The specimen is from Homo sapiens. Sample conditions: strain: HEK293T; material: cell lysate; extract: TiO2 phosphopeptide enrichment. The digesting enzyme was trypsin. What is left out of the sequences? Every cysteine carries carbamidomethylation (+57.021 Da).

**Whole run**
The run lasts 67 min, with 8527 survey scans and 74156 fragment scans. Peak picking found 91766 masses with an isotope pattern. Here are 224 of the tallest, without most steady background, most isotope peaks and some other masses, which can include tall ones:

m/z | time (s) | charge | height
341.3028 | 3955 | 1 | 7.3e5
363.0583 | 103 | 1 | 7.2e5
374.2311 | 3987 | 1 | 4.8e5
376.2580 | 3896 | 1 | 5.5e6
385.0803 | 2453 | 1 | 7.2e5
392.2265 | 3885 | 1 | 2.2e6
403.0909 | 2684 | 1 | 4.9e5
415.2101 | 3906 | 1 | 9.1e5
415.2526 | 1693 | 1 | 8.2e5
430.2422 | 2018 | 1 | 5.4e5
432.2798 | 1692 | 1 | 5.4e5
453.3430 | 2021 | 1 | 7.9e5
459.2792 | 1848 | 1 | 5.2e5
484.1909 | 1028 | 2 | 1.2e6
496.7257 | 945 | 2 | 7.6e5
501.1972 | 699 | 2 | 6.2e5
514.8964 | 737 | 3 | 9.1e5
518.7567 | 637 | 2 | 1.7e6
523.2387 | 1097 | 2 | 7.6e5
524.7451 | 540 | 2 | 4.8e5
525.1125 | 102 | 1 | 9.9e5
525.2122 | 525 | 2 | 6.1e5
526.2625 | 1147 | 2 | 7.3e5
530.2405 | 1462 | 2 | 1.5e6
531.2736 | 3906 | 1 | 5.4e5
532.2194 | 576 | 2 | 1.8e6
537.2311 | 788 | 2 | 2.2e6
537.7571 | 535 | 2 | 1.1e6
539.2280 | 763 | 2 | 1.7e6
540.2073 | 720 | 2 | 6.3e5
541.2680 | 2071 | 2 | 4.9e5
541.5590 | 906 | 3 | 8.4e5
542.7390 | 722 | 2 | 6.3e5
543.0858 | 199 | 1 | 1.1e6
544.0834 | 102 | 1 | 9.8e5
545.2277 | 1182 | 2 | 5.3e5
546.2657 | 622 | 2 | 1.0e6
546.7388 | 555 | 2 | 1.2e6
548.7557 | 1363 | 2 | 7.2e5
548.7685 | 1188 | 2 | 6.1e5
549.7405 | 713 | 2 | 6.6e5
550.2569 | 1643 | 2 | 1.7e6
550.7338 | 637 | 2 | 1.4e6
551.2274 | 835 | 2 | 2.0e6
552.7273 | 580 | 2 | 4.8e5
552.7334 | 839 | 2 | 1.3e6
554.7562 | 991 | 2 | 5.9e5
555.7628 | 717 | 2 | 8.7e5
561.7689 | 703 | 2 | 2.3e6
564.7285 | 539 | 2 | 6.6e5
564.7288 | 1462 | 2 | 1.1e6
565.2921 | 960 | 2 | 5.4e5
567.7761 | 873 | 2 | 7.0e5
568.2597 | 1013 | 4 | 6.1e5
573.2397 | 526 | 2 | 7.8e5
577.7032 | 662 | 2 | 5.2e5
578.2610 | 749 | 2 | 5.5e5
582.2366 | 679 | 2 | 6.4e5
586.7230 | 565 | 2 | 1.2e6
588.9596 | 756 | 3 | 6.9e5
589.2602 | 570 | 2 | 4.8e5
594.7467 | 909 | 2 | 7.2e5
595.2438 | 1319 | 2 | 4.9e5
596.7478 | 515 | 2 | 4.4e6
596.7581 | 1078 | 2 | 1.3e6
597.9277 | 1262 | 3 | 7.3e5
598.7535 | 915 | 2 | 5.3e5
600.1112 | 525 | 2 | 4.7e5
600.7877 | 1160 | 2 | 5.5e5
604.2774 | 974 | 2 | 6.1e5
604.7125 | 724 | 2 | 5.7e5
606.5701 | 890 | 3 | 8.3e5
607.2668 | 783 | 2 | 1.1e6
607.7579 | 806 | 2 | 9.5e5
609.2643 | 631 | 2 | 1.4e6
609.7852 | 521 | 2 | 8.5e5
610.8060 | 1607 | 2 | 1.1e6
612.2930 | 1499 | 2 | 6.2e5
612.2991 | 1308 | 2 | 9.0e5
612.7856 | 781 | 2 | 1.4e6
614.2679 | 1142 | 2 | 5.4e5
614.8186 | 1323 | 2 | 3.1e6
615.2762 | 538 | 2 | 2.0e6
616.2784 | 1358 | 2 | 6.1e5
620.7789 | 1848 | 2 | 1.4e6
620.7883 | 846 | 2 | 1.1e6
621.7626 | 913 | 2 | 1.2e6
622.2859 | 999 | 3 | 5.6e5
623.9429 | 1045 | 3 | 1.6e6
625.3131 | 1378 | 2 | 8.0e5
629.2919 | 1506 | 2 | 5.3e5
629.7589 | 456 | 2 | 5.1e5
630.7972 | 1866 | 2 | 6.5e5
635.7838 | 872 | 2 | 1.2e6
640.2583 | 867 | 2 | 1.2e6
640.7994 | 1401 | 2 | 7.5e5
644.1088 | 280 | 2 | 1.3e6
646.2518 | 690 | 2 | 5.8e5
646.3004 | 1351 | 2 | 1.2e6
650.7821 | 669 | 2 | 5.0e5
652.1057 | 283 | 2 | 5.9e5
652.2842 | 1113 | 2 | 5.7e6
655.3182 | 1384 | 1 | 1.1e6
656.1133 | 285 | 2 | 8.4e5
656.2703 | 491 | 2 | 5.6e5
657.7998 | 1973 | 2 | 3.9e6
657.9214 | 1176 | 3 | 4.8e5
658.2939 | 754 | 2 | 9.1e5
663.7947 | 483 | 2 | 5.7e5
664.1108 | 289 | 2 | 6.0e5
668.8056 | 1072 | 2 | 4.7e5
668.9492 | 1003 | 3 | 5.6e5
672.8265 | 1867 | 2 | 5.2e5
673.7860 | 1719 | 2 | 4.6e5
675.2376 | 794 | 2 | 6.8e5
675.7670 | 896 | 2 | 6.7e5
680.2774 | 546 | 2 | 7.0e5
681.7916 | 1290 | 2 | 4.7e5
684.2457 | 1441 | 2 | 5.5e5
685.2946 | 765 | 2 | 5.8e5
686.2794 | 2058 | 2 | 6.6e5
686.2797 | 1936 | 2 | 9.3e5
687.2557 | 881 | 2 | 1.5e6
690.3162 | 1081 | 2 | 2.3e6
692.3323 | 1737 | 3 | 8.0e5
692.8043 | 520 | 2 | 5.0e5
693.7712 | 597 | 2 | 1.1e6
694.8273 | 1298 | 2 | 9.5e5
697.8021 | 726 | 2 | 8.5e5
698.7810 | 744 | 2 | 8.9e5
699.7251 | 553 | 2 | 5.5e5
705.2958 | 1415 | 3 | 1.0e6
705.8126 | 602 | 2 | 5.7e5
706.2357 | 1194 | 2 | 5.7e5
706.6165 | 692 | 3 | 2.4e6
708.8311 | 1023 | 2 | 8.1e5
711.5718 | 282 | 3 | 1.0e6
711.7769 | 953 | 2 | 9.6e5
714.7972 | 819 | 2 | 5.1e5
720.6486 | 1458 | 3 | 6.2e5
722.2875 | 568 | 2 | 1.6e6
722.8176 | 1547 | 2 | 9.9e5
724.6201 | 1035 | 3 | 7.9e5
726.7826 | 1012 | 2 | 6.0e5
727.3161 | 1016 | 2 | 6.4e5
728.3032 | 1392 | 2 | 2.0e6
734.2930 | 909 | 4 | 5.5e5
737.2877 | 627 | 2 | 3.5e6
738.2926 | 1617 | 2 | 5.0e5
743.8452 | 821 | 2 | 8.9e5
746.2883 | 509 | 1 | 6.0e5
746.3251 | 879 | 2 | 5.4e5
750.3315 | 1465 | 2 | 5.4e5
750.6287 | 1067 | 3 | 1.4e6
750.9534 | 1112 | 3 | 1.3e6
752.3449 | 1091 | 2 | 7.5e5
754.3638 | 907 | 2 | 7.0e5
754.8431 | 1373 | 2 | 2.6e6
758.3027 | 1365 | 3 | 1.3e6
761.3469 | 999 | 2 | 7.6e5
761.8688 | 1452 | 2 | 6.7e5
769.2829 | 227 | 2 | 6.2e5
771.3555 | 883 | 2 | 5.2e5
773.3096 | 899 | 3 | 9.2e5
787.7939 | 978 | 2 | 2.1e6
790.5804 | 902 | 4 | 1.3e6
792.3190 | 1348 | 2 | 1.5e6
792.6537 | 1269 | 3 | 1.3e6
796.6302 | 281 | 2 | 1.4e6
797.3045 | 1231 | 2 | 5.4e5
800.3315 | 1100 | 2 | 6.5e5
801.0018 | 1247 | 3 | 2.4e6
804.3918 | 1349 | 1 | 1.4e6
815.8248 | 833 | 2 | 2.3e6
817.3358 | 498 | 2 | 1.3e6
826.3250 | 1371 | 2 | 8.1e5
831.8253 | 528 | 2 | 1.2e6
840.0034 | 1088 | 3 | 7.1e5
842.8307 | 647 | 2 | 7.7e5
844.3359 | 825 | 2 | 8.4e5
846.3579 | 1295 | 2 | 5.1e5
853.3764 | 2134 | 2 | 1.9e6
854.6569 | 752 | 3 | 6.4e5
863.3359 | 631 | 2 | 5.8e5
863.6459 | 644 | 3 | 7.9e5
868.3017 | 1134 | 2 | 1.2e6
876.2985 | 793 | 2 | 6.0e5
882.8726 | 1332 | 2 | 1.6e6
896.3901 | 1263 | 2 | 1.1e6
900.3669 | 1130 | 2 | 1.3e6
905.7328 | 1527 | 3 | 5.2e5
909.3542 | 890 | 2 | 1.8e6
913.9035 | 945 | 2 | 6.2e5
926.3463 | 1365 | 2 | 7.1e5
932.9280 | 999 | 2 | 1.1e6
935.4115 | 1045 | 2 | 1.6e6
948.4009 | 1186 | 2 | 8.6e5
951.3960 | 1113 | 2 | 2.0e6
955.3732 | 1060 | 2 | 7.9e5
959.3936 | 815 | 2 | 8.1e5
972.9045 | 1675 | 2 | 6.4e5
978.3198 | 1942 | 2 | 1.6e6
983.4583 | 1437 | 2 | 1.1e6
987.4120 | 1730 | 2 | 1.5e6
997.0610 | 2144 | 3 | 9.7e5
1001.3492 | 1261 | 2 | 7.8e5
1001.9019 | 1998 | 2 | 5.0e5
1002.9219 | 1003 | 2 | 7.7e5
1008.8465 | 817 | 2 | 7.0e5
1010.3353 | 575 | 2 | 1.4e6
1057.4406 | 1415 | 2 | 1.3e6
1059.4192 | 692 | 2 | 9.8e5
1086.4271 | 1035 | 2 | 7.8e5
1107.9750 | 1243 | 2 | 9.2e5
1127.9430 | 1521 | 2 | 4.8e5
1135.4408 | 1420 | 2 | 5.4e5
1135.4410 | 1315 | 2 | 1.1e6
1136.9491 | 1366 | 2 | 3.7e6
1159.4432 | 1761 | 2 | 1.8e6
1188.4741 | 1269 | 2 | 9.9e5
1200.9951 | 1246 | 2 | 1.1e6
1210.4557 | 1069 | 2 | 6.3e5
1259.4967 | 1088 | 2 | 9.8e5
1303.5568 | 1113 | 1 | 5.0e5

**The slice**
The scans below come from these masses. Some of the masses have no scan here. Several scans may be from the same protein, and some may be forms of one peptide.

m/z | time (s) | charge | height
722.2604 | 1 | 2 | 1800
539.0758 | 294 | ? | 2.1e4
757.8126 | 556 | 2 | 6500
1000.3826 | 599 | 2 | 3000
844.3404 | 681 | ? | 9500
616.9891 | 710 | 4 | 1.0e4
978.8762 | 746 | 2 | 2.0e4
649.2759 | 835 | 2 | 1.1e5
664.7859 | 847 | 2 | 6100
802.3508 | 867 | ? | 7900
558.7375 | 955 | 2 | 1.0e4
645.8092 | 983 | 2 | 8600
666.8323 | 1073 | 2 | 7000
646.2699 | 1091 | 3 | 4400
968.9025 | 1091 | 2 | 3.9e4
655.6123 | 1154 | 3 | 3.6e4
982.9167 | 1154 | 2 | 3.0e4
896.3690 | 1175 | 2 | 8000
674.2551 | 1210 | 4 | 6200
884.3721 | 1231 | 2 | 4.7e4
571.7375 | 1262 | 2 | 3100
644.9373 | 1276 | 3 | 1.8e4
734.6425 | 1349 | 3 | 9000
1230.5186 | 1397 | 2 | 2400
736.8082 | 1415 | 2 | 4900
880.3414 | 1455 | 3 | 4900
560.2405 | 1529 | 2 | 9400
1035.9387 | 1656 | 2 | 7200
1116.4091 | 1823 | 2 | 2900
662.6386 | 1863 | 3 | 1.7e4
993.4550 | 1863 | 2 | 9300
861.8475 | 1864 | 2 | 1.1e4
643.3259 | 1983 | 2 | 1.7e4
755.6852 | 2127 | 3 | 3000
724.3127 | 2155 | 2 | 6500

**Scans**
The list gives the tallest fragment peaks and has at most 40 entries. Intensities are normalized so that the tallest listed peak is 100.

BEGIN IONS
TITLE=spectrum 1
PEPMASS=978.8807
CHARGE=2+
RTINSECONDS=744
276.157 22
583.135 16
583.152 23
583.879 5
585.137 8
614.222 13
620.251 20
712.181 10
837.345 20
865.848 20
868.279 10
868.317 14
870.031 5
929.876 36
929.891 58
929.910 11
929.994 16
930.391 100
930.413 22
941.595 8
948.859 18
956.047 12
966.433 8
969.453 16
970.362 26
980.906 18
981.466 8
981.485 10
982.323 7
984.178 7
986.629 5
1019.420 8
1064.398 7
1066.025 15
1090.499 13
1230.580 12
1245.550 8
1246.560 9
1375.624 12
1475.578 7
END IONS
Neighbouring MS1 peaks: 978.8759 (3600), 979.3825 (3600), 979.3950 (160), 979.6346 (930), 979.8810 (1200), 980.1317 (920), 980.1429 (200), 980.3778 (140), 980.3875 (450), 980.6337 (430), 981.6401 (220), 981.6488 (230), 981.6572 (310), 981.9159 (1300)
Proposed peptide: ANS[+79.9663]DDERPVASDNDDEK (0.90)
Assignments: {"276.16": "y(2)", "620.25": "y(5)", "1245.55": "y(11)", "583.14": "b(5)", "712.18": "b(6)", "868.28": "b(7)", "1064.40": "b(9)", "837.35": "y(15)-H3PO4^2", "966.43": "b(9)-H3PO4", "929.89": "parent-H3PO4^2", "970.36": "parent-NH3^2", "930.39": "parent-H3PO4^2 13C", "1246.56": "y(11) 13C"}

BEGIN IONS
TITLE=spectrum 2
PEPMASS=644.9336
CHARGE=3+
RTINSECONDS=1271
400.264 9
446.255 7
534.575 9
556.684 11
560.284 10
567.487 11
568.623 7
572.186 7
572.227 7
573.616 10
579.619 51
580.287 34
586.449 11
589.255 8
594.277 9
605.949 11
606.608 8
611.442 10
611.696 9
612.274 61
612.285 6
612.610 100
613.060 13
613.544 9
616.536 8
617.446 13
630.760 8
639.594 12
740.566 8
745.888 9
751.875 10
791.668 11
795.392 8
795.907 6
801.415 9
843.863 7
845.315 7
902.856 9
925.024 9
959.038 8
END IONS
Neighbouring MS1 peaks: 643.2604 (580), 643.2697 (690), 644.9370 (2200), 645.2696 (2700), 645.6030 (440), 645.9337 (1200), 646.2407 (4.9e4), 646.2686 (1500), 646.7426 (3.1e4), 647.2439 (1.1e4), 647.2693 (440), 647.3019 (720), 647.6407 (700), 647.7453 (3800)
Proposed peptide: DMS[+79.9663]LKDSGSDLS[+79.9663]HRPK (0.20); DMS[+79.9663]LKDSGS[+79.9663]DLSHRPK (0.10); DMSLKDSGS[+79.9663]DLS[+79.9663]HRPK (0.05); DMSLKDS[+79.9663]GSDLS[+79.9663]HRPK (0.05)
Too few site-determining ions to place the modification firmly.
Assignments, assuming the first: {"400.26": "y(3)", "843.86": "y(14)^2", "845.32": "b(14)^2", "630.76": "y(11)-H2O^2", "612.27": "parent-H3PO4^3", "612.61": "parent-H3PO4^3 13C"}

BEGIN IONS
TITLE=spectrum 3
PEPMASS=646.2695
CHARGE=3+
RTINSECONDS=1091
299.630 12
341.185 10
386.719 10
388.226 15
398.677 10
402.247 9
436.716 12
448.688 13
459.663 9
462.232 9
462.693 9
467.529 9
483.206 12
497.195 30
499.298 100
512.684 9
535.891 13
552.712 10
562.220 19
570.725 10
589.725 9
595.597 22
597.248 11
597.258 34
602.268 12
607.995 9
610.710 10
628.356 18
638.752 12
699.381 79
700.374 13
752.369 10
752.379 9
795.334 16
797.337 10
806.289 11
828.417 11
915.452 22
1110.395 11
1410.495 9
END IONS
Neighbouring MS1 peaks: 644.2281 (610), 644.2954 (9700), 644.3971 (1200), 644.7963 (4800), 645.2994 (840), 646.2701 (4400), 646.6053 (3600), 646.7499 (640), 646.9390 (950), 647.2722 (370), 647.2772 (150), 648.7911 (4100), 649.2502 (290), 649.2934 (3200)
Proposed peptide: [-17.0265]-QAREES[+79.9663]EESEAEPVQR (0.90)
Assignments: {"402.25": "y(3)", "499.30": "y(4)", "699.38": "y(6)", "828.42": "y(7)", "915.45": "y(8)", "597.26": "b(5)", "341.19": "y(6)-H2O^2", "795.33": "b(7)-H3PO4", "462.69": "b(8)-H3PO4^2", "570.73": "b(10)-H3PO4^2", "610.71": "b(10)-H2O^2"}

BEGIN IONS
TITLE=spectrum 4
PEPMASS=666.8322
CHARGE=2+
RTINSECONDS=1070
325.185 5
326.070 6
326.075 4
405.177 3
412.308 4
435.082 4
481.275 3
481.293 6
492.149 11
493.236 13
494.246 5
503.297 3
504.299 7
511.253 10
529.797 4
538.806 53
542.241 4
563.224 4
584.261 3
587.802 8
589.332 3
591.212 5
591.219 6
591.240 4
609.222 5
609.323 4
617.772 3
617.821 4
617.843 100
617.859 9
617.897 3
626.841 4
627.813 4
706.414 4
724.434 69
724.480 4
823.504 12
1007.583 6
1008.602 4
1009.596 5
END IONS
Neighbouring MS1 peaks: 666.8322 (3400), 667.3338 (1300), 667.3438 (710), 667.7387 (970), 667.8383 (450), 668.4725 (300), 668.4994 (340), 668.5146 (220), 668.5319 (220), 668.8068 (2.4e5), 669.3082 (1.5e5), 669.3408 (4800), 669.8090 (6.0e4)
Proposed peptide: SAS[+79.9663]PSVPGPTKPK (0.40)
Assignments: {"724.43": "y(7)", "823.50": "y(8)", "1007.58": "y(10)", "504.30": "y(10)^2", "587.80": "y(11)^2", "326.08": "b(3)", "609.22": "b(6)", "538.81": "y(11)-H3PO4^2", "492.15": "b(5)-H2O", "511.25": "b(6)-H3PO4", "591.22": "b(6)-H2O", "617.84": "parent-H3PO4^2", "481.28": "int. PGPTK"}

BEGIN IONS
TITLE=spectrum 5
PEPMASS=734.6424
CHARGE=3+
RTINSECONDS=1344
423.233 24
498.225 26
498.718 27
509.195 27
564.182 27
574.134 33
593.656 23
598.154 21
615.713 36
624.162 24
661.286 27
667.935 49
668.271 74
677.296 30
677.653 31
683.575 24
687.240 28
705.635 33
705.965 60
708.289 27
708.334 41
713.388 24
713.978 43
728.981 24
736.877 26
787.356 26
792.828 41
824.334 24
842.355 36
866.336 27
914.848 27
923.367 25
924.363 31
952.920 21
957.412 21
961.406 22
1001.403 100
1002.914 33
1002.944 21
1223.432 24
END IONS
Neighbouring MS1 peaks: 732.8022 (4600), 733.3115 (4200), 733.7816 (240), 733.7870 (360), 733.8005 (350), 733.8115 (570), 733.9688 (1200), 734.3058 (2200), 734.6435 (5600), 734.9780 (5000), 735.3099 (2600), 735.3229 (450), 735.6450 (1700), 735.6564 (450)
Proposed peptide: SLGVDM[+15.9949]DDKDDAHY[+79.9663]AVQAR (0.90)
Assignments: {"787.36": "y(6)", "498.23": "y(8)^2", "677.30": "y(11)^2", "923.37": "y(15)^2", "1001.40": "y(17)^2", "667.94": "y(17)^3", "705.64": "y(18)^3", "708.29": "b(13)^2", "914.85": "b(16)^2", "728.98": "parent-NH3^3", "668.27": "y(17)^3 13C", "705.97": "y(18)^3 13C"}

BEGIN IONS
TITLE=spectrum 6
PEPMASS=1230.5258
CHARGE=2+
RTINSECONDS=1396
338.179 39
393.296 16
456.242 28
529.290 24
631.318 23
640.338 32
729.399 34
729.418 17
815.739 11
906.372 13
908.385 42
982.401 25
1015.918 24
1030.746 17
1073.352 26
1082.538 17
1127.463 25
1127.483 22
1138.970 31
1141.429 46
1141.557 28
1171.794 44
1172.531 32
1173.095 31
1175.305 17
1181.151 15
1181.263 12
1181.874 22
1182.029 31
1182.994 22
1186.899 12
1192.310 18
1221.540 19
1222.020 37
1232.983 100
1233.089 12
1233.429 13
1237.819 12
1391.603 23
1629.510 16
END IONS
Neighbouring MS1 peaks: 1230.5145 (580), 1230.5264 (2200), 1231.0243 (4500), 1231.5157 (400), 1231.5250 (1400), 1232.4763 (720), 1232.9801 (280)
Proposed peptide: ALSSAVQAS[+79.9663]PTSPGGSPSS[+79.9663]PSSGQR (0.30); ALSSAVQASPTS[+79.9663]PGGSPSS[+79.9663]PSSGQR (0.20); ALSSAVQASPTSPGGS[+79.9663]PSS[+79.9663]PSSGQR (0.15); ALSSAVQAS[+79.9663]PTSPGGSPS[+79.9663]SPSSGQR (0.05)
Too few site-determining ions to place the modification firmly.
Assignments, assuming the first: {"631.32": "y(6)", "982.40": "y(9)", "1015.92": "y(20)^2", "640.34": "b(7)-NH3", "1082.54": "b(12)-H3PO4", "1222.02": "parent-NH3^2"}

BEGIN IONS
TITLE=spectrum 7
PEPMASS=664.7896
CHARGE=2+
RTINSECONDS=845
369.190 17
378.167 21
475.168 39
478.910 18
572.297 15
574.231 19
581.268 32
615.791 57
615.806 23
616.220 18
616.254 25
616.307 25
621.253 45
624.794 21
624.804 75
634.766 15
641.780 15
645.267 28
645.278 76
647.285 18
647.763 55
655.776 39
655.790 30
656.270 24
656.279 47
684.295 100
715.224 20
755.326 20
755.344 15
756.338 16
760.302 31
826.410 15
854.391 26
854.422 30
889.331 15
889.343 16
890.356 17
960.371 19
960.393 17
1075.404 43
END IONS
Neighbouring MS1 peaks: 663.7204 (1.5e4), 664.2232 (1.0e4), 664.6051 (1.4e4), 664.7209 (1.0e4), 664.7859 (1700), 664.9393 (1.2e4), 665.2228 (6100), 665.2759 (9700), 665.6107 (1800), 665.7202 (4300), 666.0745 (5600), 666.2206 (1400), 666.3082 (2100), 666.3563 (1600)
Proposed peptide: RGPEEDRFS[+79.9663]R (0.90)
Assignments: {"645.28": "y(4)", "760.30": "y(5)", "889.34": "y(6)", "684.30": "b(6)", "615.81": "parent-H3PO4^2", "655.79": "parent-H2O^2", "656.28": "parent-NH3^2", "616.31": "parent-H3PO4^2 13C"}

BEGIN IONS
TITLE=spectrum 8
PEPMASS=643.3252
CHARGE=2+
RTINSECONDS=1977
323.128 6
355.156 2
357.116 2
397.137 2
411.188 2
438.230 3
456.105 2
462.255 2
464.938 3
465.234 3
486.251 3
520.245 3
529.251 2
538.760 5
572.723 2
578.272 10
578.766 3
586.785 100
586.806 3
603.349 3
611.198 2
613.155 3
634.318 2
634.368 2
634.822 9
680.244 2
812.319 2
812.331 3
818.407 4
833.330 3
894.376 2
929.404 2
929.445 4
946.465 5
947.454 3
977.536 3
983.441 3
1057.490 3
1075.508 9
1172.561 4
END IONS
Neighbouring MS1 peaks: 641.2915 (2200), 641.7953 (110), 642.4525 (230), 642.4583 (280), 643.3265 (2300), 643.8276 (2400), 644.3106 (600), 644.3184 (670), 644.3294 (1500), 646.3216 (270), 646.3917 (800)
Proposed peptide: IPEQTY[+79.9663]ITLK (0.90); IPEQT[+79.9663]YITLK (0.05)
Too few site-determining ions to place the modification firmly.
Assignments, assuming the first: {"818.41": "y(6)", "946.47": "y(7)", "1075.51": "y(8)", "1172.56": "y(9)", "586.79": "y(9)^2", "812.32": "b(6)", "929.45": "y(7)-NH3", "1057.49": "y(8)-H2O", "529.25": "y(8)-H2O^2", "578.27": "y(9)-NH3^2", "634.32": "parent-H2O^2"}

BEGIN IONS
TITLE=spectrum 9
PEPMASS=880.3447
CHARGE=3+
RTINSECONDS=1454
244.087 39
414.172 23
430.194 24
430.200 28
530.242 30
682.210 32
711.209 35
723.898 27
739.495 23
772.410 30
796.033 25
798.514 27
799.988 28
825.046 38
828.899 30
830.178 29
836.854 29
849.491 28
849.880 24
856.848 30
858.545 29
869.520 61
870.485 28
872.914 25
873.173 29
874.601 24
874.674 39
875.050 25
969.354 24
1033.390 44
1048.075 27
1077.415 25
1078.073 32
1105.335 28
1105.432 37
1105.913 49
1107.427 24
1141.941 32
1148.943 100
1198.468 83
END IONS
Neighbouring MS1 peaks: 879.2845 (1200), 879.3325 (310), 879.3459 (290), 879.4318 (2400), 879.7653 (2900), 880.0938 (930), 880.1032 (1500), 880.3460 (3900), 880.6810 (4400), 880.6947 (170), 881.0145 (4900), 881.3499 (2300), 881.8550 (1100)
Proposed peptide: DQVSGSGANNTEWDTGY[+79.9663]DSDERR (0.85)
Assignments: {"1077.42": "y(8)", "969.35": "y(15)^2", "1033.39": "y(17)^2", "1105.43": "y(19)^2", "1148.94": "y(20)^2", "1198.47": "y(21)^2", "430.19": "b(4)", "874.67": "parent-NH3^3"}

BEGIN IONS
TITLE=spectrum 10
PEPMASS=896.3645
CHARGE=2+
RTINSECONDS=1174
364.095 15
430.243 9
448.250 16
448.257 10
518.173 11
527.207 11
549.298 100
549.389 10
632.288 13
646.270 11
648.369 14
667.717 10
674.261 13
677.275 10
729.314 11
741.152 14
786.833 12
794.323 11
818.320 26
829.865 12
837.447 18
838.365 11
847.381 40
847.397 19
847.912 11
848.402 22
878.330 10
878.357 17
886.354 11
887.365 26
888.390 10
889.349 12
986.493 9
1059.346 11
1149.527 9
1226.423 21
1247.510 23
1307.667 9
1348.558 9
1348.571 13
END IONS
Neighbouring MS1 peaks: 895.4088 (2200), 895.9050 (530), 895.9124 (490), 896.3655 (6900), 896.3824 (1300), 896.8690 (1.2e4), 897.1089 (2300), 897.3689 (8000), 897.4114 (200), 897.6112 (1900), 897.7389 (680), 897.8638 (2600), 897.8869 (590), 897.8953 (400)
Proposed peptide: GVDDGTES[+79.9663]DTSVTATTR (0.35); GVDDGTESDTS[+79.9663]VTATTR (0.35); GVDDGTESDT[+79.9663]SVTATTR (0.15)
Too few site-determining ions to place the modification firmly.
Assignments, assuming the first: {"448.25": "y(4)", "549.30": "y(5)", "648.37": "y(6)", "1247.51": "y(11)", "1348.56": "y(12)", "818.32": "y(15)^2", "674.26": "b(7)", "430.24": "y(4)-H2O", "1149.53": "y(11)-H3PO4", "527.21": "b(6)-H2O", "646.27": "a(7)", "847.38": "parent-H3PO4^2", "887.37": "parent-H2O^2"}

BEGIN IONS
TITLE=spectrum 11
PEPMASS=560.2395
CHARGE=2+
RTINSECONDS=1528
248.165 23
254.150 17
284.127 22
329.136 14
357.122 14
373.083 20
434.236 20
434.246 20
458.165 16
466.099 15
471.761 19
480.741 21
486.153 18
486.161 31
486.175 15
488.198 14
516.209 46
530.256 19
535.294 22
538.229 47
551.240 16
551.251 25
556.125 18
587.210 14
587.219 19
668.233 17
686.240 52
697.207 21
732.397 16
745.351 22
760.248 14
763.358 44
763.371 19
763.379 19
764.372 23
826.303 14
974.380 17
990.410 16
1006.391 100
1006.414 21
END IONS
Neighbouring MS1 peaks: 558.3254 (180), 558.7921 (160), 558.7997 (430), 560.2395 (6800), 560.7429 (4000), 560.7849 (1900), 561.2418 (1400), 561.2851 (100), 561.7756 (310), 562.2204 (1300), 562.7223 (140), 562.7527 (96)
Proposed peptide: IY[+79.9663]EEAWTK (0.98)
Assignments: {"248.17": "y(2)", "434.24": "y(3)", "763.36": "y(6)", "1006.39": "y(7)", "357.12": "b(2)", "486.16": "b(3)", "686.24": "b(5)", "745.35": "y(6)-H2O", "668.23": "b(5)-H2O", "458.17": "a(3)", "551.24": "parent-H2O^2", "516.21": "int. EEAW"}

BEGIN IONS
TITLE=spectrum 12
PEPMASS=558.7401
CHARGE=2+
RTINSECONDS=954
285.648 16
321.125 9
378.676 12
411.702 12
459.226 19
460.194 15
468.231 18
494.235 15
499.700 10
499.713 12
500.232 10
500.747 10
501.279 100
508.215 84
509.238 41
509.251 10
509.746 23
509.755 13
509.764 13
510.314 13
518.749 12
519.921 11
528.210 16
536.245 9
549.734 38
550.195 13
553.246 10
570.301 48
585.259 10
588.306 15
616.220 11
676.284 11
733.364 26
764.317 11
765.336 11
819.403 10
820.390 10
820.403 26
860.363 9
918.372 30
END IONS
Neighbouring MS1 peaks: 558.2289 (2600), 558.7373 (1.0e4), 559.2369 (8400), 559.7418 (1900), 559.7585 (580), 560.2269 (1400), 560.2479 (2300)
Proposed peptide: TPSYS[+79.9663]PTQR (0.95)
Assignments: {"501.28": "y(4)", "918.37": "y(7)", "508.22": "y(8)^2", "570.30": "y(5)-H3PO4", "285.65": "y(5)-H3PO4^2", "733.36": "y(6)-H3PO4", "820.39": "y(7)-H3PO4", "459.23": "y(8)-H3PO4^2", "499.70": "y(8)-NH3^2", "509.76": "parent-H3PO4^2", "549.73": "parent-H2O^2"}

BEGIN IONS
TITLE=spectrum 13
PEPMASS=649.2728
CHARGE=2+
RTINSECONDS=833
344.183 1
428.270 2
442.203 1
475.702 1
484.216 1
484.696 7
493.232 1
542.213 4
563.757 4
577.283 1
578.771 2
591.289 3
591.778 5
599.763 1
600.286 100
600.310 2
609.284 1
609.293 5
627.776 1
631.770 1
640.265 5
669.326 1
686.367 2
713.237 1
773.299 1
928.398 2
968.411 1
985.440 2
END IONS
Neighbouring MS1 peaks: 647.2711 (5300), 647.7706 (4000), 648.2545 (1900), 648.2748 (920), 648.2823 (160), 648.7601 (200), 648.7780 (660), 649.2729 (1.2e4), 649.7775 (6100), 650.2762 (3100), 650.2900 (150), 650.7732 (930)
Proposed peptide: TLDS[+79.9663]DEERPR (0.99)
Assignments: {"428.27": "y(3)", "686.37": "y(5)", "484.70": "y(7)^2", "542.21": "y(8)^2", "669.33": "y(5)-NH3", "985.44": "y(8)-H3PO4", "928.40": "b(8)-H3PO4", "600.29": "parent-H3PO4^2", "640.27": "parent-H2O^2"}

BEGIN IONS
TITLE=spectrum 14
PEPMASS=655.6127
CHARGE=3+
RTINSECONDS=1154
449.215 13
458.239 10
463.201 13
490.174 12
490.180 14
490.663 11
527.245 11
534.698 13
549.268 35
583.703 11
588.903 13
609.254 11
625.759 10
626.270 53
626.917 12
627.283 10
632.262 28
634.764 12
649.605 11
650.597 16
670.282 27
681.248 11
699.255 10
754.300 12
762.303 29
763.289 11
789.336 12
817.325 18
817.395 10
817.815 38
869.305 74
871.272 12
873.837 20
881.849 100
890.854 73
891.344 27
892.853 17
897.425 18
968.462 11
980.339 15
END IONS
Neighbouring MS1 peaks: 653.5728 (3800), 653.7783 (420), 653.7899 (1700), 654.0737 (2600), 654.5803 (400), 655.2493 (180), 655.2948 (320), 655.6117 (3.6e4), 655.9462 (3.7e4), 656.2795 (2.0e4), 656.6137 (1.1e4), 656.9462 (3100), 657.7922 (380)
Proposed peptide: ALEQKPDDAQY[+79.9663]YCQR (0.99)
Assignments: {"463.20": "y(3)", "626.27": "y(4)", "869.31": "y(5)", "534.70": "y(7)^2", "762.30": "y(11)^2", "890.85": "y(13)^2", "897.43": "b(8)", "449.22": "b(8)^2", "968.46": "b(9)", "670.28": "b(11)^2", "609.25": "y(4)-NH3", "980.34": "y(6)-NH3", "490.66": "y(6)-NH3^2", "583.70": "y(8)-NH3^2", "817.33": "y(12)-H2O^2", "817.82": "y(12)-NH3^2", "881.85": "y(13)-H2O^2", "649.61": "parent-H2O^3"}

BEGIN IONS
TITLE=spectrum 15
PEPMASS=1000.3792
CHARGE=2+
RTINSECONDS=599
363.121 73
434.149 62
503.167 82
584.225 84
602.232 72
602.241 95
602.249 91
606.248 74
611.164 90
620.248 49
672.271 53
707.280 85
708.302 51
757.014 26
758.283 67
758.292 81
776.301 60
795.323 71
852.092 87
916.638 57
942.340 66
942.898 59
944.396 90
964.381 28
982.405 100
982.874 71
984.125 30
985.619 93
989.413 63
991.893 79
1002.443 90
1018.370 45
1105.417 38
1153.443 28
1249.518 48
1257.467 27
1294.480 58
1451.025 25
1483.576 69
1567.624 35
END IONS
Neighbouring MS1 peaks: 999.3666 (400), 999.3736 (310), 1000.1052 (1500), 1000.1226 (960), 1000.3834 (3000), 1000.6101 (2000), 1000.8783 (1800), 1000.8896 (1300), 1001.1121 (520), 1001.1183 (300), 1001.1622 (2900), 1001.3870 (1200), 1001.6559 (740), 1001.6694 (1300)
Proposed peptide: DSGSSSVSSTSSSSSSS[+79.9663]PGDK (0.45); DSGSSSVSSTSSSSSS[+79.9663]SPGDK (0.15); DSGSSSVSSTSSSSS[+79.9663]SSPGDK (0.10); DSGSSSVSSTSSSS[+79.9663]SSSPGDK (0.10)
Too few site-determining ions to place the modification firmly.
Assignments, assuming the first: {"1018.37": "y(10)", "1105.42": "y(11)", "434.15": "b(5)", "620.25": "b(7)", "707.28": "b(8)", "982.41": "b(11)", "503.17": "b(6)-H2O", "602.24": "b(7)-H2O", "776.30": "b(9)-H2O", "964.38": "b(11)-H2O"}

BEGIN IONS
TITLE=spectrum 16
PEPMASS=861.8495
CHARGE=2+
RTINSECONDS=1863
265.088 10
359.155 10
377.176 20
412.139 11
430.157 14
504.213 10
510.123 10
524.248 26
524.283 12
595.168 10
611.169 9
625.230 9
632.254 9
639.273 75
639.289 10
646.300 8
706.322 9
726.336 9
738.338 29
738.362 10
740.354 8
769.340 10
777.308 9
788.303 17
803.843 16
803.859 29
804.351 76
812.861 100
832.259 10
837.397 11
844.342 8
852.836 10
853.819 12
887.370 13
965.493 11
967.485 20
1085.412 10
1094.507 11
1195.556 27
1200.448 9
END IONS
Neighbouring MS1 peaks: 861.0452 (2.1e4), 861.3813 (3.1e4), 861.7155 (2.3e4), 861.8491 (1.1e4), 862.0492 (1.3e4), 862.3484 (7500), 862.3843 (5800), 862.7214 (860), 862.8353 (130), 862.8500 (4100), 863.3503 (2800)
Proposed peptide: SS[+79.9663]GSETEQVVDFSDR (0.45); SSGS[+79.9663]ETEQVVDFSDR (0.35); S[+79.9663]SGSETEQVVDFSDR (0.20)
Too few site-determining ions to place the modification firmly.
Assignments, assuming the first: {"377.18": "y(3)", "524.25": "y(4)", "639.27": "y(5)", "738.34": "y(6)", "837.40": "y(7)", "1094.51": "y(9)", "1195.56": "y(10)", "706.32": "y(12)^2", "769.34": "y(14)-H3PO4^2", "430.16": "b(5)-H3PO4", "510.12": "b(5)-H2O", "611.17": "b(6)-H2O", "788.30": "b(8)-H3PO4", "887.37": "b(9)-H3PO4", "812.86": "parent-H3PO4^2", "852.84": "parent-H2O^2", "359.16": "int. TEQ"}

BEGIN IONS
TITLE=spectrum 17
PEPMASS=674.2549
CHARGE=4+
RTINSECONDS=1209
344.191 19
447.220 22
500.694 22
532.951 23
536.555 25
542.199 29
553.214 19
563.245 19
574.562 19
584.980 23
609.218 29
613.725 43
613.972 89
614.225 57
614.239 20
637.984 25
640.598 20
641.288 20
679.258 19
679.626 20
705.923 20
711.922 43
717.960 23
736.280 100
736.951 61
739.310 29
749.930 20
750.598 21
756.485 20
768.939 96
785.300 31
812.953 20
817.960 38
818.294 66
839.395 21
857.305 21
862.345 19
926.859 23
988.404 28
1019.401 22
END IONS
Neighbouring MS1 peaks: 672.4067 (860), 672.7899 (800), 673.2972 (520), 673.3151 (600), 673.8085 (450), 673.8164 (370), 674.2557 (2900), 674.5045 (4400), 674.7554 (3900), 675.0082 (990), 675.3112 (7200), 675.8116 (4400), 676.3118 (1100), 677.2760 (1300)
Proposed peptide: ELFGDDS[+79.9663]EDEGASHHSGSDNHSER (0.80)
Assignments: {"988.40": "y(9)", "739.31": "y(14)^2", "574.56": "y(16)^3", "749.93": "y(20)^3", "768.94": "y(21)^3", "817.96": "y(22)^3", "613.73": "y(22)^4", "447.22": "b(4)", "736.28": "b(14)-H3PO4^2", "613.97": "y(22)^4 13C", "614.23": "y(22)^4 13C2", "818.29": "y(22)^3 13C"}

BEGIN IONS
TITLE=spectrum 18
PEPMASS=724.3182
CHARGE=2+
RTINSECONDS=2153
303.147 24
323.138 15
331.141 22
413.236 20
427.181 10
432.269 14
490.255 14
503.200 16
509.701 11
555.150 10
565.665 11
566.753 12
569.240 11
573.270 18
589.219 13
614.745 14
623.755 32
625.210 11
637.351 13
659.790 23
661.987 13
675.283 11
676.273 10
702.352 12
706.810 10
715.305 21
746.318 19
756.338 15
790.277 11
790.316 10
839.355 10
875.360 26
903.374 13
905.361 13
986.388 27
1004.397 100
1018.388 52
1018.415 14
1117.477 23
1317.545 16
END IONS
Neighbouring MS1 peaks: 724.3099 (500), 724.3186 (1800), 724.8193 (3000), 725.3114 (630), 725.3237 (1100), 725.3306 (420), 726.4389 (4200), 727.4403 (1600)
Proposed peptide: CGLIEEAY[+79.9663]GLDK (0.75)
Assignments: {"675.28": "y(5)", "746.32": "y(6)", "875.36": "y(7)", "1004.40": "y(8)", "1117.48": "y(9)", "331.14": "b(3)", "573.27": "b(5)", "986.39": "y(8)-H2O", "303.15": "a(3)", "715.31": "parent-H2O^2"}

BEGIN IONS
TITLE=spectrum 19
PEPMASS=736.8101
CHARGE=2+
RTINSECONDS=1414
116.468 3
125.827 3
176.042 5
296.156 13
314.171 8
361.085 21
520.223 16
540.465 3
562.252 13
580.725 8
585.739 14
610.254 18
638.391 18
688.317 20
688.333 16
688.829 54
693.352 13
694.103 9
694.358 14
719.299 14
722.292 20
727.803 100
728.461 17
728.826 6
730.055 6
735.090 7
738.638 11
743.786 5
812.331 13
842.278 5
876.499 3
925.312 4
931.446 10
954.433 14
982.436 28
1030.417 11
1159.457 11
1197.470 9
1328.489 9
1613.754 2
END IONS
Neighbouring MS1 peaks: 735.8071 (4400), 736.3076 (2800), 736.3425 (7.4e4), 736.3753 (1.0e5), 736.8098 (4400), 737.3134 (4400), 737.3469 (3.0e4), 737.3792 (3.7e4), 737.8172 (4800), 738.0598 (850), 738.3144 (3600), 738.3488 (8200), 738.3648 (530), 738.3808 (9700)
Proposed peptide: EALEHLCTY[+79.9663]EK (0.98)
Assignments: {"1030.42": "y(7)", "1159.46": "y(8)", "314.17": "b(3)", "693.35": "b(6)", "954.43": "b(8)", "1197.47": "b(9)", "296.16": "b(3)-H2O", "562.25": "b(5)-H2O", "727.80": "parent-H2O^2"}

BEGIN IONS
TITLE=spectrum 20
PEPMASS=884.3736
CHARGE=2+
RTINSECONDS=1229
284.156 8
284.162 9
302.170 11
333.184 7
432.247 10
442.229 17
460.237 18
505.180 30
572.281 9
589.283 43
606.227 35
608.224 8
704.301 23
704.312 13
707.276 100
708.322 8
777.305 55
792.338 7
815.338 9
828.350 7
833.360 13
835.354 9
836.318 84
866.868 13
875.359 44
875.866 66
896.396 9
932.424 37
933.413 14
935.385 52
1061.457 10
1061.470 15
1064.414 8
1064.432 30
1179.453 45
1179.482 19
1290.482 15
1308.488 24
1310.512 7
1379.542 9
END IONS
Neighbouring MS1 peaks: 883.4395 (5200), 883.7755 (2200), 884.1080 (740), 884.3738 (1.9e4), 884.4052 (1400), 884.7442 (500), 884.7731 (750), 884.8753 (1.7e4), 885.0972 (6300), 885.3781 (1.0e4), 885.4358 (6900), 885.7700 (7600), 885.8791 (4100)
Proposed peptide: LTSSAEDEVETTY[+79.9663]SR (0.99)
Assignments: {"505.18": "y(3)", "606.23": "y(4)", "707.28": "y(5)", "836.32": "y(6)", "935.39": "y(7)", "1064.43": "y(8)", "1179.45": "y(9)", "1308.49": "y(10)", "1379.54": "y(11)", "777.31": "y(13)^2", "302.17": "b(3)", "460.24": "b(5)", "589.28": "b(6)", "704.31": "b(7)", "833.36": "b(8)", "932.42": "b(9)", "1061.47": "b(10)", "1290.48": "y(10)-H2O", "284.16": "b(3)-H2O", "442.23": "b(5)-H2O", "815.34": "b(8)-H2O", "432.25": "a(5)", "875.36": "parent-H2O^2", "875.87": "parent-NH3^2"}

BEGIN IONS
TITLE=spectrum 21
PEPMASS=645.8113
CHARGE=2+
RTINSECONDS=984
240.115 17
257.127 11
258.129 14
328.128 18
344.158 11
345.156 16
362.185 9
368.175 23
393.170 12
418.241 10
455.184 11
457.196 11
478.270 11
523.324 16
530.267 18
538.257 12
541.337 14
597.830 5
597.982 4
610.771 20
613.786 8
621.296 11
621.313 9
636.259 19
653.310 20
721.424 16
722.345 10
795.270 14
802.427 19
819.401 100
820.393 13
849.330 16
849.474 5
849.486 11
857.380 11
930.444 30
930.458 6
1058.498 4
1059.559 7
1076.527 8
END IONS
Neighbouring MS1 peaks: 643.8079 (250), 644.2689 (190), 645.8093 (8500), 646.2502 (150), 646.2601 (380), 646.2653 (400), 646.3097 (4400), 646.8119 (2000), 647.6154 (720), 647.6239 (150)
Proposed peptide: SQQQPTPVT[+79.9663]PK (0.90); SQQQPT[+79.9663]PVTPK (0.05)
Too few site-determining ions to place the modification firmly.
Assignments, assuming the first: {"621.30": "y(5)", "722.35": "y(6)", "819.40": "y(7)", "538.26": "y(9)^2", "344.16": "b(3)", "523.32": "y(5)-H3PO4", "721.42": "y(7)-H3PO4", "849.49": "y(8)-H3PO4", "930.44": "y(8)-NH3", "1058.50": "y(9)-NH3", "455.18": "b(4)-NH3"}

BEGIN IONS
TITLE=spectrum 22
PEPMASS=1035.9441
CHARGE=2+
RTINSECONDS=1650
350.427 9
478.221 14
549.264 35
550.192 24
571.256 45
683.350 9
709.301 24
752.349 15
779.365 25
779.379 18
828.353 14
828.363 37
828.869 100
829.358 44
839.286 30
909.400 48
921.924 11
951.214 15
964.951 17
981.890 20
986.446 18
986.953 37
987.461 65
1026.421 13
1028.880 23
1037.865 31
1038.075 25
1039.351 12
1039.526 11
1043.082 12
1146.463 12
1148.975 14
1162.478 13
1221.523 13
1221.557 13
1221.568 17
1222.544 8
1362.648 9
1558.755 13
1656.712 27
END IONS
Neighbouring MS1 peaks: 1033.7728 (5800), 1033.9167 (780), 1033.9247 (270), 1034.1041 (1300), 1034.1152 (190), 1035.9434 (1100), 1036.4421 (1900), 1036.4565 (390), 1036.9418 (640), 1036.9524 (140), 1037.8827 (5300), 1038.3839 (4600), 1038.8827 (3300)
Proposed peptide: TAQDPGIS[+79.9663]PSQSLCAESSR (0.90)
Assignments: {"478.22": "y(4)", "549.26": "y(5)", "709.30": "y(6)", "909.40": "y(8)", "1221.56": "y(11)", "828.36": "y(15)^2", "1162.48": "b(11)", "779.37": "y(15)-H3PO4^2", "752.35": "b(8)-H3PO4", "986.95": "parent-H3PO4^2", "987.46": "parent-H3PO4^2 13C"}

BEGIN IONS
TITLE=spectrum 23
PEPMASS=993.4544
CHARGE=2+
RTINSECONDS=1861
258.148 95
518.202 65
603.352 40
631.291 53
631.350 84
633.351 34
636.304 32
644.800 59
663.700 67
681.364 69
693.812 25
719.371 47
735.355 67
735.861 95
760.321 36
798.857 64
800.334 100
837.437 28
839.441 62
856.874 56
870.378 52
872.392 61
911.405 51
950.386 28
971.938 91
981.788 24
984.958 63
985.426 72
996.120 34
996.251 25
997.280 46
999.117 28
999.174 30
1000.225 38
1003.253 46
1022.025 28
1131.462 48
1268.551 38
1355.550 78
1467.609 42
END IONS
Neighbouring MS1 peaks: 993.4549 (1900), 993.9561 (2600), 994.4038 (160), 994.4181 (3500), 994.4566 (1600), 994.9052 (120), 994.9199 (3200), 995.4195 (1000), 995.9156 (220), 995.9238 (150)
Proposed peptide: IEFLQSHENQEIY[+79.9663]QK (0.99)
Assignments: {"518.20": "y(3)", "631.29": "y(4)", "760.32": "y(5)", "1131.46": "y(8)", "1268.55": "y(9)", "1355.55": "y(10)", "798.86": "y(12)^2", "872.39": "y(13)^2", "631.35": "b(5)", "258.15": "y(2)-NH3", "870.38": "y(6)-H2O", "837.44": "b(7)-H2O", "911.41": "b(14)-H2O^2", "603.35": "a(5)", "984.96": "parent-NH3^2"}

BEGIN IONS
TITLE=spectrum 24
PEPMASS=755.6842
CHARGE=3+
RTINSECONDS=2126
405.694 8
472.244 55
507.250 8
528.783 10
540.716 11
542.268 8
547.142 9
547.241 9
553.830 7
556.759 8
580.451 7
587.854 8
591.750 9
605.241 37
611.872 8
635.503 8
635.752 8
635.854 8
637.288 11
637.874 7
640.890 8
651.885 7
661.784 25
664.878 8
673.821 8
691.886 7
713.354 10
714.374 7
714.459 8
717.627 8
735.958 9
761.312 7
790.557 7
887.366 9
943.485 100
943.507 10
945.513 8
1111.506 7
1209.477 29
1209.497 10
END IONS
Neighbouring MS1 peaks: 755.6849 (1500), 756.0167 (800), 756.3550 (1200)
Proposed peptide: no confident match

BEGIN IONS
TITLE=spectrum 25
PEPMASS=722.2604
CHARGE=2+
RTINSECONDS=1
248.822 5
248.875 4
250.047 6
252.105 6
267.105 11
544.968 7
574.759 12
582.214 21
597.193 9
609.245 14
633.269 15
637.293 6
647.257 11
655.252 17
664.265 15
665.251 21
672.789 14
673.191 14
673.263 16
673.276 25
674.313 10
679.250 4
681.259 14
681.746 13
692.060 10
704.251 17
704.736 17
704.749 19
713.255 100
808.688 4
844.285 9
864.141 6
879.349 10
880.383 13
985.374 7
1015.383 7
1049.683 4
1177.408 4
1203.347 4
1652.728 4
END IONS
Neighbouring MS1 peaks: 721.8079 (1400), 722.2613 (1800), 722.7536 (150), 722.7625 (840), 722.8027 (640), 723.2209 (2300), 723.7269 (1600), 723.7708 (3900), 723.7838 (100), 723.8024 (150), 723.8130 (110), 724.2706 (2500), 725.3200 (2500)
Proposed peptide: EHEADTANM[+15.9949]S[+79.9663]DK (0.80); EHEADT[+79.9663]ANM[+15.9949]SDK (0.05)
Too few site-determining ions to place the modification firmly.
Assignments, assuming the first: {"1177.41": "y(10)", "267.11": "b(2)", "582.21": "b(5)", "1015.38": "b(9)", "673.19": "y(5)-NH3", "844.29": "y(7)-H2O", "879.35": "y(8)-H3PO4", "665.25": "b(6)-H2O", "673.28": "parent-H3PO4^2", "713.26": "parent-H2O^2"}

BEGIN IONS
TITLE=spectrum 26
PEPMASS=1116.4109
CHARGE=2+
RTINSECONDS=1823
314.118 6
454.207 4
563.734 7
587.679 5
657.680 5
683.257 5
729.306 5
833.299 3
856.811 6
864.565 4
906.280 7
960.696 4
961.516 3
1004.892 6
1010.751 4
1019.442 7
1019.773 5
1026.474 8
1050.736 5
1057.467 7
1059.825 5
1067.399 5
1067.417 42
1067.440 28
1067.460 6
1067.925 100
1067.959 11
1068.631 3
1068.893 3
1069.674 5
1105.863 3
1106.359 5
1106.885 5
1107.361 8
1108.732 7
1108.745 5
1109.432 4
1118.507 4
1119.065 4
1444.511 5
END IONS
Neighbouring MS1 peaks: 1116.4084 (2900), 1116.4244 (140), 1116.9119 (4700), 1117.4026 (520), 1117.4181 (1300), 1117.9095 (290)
Proposed peptide: none found

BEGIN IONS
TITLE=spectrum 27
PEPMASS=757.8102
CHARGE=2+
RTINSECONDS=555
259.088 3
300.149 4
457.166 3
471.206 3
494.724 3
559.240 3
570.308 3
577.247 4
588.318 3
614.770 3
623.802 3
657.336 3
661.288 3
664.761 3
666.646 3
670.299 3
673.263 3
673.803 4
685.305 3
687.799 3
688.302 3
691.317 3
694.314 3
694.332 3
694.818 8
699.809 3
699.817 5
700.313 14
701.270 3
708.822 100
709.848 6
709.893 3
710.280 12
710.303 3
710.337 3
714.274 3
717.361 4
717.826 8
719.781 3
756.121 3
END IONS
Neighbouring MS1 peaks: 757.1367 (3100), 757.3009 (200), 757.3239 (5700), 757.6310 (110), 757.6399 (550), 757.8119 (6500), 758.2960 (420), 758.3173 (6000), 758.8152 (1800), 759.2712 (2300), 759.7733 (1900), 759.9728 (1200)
Proposed peptide: AVEESS[+79.9663]DEERQR (0.45); AVEES[+79.9663]SDEERQR (0.45)
Too few site-determining ions to place the modification firmly.
Assignments, assuming the first: {"588.32": "y(4)", "717.36": "y(5)", "570.31": "y(4)-H2O", "494.72": "y(8)-H3PO4^2", "559.24": "y(9)-H3PO4^2", "708.82": "parent-H3PO4^2"}

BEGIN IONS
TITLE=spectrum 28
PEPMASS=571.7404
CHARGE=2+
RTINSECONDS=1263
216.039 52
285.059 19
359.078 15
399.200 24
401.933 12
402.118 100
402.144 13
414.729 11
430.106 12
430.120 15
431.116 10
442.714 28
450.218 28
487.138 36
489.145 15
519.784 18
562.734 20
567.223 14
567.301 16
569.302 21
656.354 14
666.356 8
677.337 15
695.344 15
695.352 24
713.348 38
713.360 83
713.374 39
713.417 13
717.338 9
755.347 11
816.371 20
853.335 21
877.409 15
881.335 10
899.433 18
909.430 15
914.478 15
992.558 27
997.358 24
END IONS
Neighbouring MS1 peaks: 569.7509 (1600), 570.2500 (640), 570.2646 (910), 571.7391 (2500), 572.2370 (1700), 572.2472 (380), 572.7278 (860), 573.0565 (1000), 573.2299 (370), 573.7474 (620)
Proposed peptide: Y[+79.9663]WGSGLHDK (0.99)
Assignments: {"399.20": "y(3)", "569.30": "y(5)", "713.36": "y(7)", "899.43": "y(8)", "450.22": "y(8)^2", "430.12": "b(2)", "487.14": "b(3)", "881.34": "b(7)", "695.34": "y(7)-H2O", "216.04": "a(1)", "402.12": "a(2)", "853.34": "a(7)", "562.73": "parent-H2O^2"}

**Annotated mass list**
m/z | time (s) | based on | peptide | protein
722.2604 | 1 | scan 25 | EHEADTANM[+15.9949]S[+79.9663]DK (site uncertain) | NAA15
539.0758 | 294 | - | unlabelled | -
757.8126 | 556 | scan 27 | AVEESS[+79.9663]DEERQR (site uncertain) | HIRIP3
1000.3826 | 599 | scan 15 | DSGSSSVSSTSSSSSSS[+79.9663]PGDK (site uncertain) | ZNF703
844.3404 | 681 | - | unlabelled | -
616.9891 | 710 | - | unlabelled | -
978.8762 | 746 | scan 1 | ANS[+79.9663]DDERPVASDNDDEK | LEO1
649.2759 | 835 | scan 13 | TLDS[+79.9663]DEERPR | HIRIP3
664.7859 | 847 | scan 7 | RGPEEDRFS[+79.9663]R | EIF3A
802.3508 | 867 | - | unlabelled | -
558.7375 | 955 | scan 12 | TPSYS[+79.9663]PTQR | KMT2A
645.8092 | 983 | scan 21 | SQQQPTPVT[+79.9663]PK (site uncertain) | KAT7
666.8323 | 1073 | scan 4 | SAS[+79.9663]PSVPGPTKPK (only a guess) | KMT2A, if the peptide is right
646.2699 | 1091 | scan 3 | [-17.0265]-QAREES[+79.9663]EESEAEPVQR | HIRIP3
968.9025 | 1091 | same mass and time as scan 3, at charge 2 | [-17.0265]-QAREES[+79.9663]EESEAEPVQR | HIRIP3
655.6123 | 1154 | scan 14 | ALEQKPDDAQY[+79.9663]YCQR | SUGT1
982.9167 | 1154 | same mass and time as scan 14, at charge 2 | ALEQKPDDAQY[+79.9663]YCQR | SUGT1
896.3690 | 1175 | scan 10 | GVDDGTES[+79.9663]DTSVTATTR (site uncertain) | KMT2A
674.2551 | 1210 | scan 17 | ELFGDDS[+79.9663]EDEGASHHSGSDNHSER (uncertain) | LEO1, if the peptide is right
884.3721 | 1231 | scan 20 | LTSSAEDEVETTY[+79.9663]SR | HELZ
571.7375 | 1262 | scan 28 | Y[+79.9663]WGSGLHDK | VRK1
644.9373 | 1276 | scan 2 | DMS[+79.9663]LKDSGSDLS[+79.9663]HRPK (only a guess) | KAT7, if the peptide is right
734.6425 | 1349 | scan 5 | SLGVDM[+15.9949]DDKDDAHY[+79.9663]AVQAR | GTPBP4
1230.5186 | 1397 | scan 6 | ALSSAVQAS[+79.9663]PTSPGGSPSS[+79.9663]PSSGQR (only a guess) | KMT2A, if the peptide is right
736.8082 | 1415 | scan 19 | EALEHLCTY[+79.9663]EK | NAA15
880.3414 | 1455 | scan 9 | DQVSGSGANNTEWDTGY[+79.9663]DSDERR | FRS2
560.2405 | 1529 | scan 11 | IY[+79.9663]EEAWTK | NAA15
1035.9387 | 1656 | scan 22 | TAQDPGIS[+79.9663]PSQSLCAESSR | CCM2
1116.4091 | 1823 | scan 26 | unlabelled | -
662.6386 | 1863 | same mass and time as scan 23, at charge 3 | IEFLQSHENQEIY[+79.9663]QK | KPNA6 (or a close relative)
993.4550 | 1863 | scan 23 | IEFLQSHENQEIY[+79.9663]QK | KPNA6 (or a close relative)
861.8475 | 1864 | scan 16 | SS[+79.9663]GSETEQVVDFSDR (site uncertain) | KAT7
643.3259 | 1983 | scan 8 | IPEQTY[+79.9663]ITLK (site uncertain) | CEP170
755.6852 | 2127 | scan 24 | unlabelled | -
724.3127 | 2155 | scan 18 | CGLIEEAY[+79.9663]GLDK (uncertain) | KPNA6, if the peptide is right

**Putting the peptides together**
- Scans 3, 13 and 27: 3 peptides of HIRA-interacting protein 3 (HIRIP3, Q9BW71). These scans cover residues 138-149, 191-206 and 527-536 of its 556 residues.
- Scans 10 and 12: 2 peptides of Histone-lysine N-methyltransferase 2A (KMT2A, Q03164). These scans cover residues 2147-2155 and 2719-2735 of its 3969 residues. Scans 4 and 6 may belong here too.
- Scans 11, 19 and 25: 3 peptides of N-alpha-acetyltransferase 15, NatA auxiliary subunit (NAA15, Q9BXJ9). These scans cover residues 208-218, 279-286 and 579-590 of its 866 residues.
- Scans 16 and 21: 2 peptides of Histone acetyltransferase KAT7 (KAT7, O95251). These scans cover residues 80-90 and 99-113 of its 611 residues. Scan 2 may belong here too.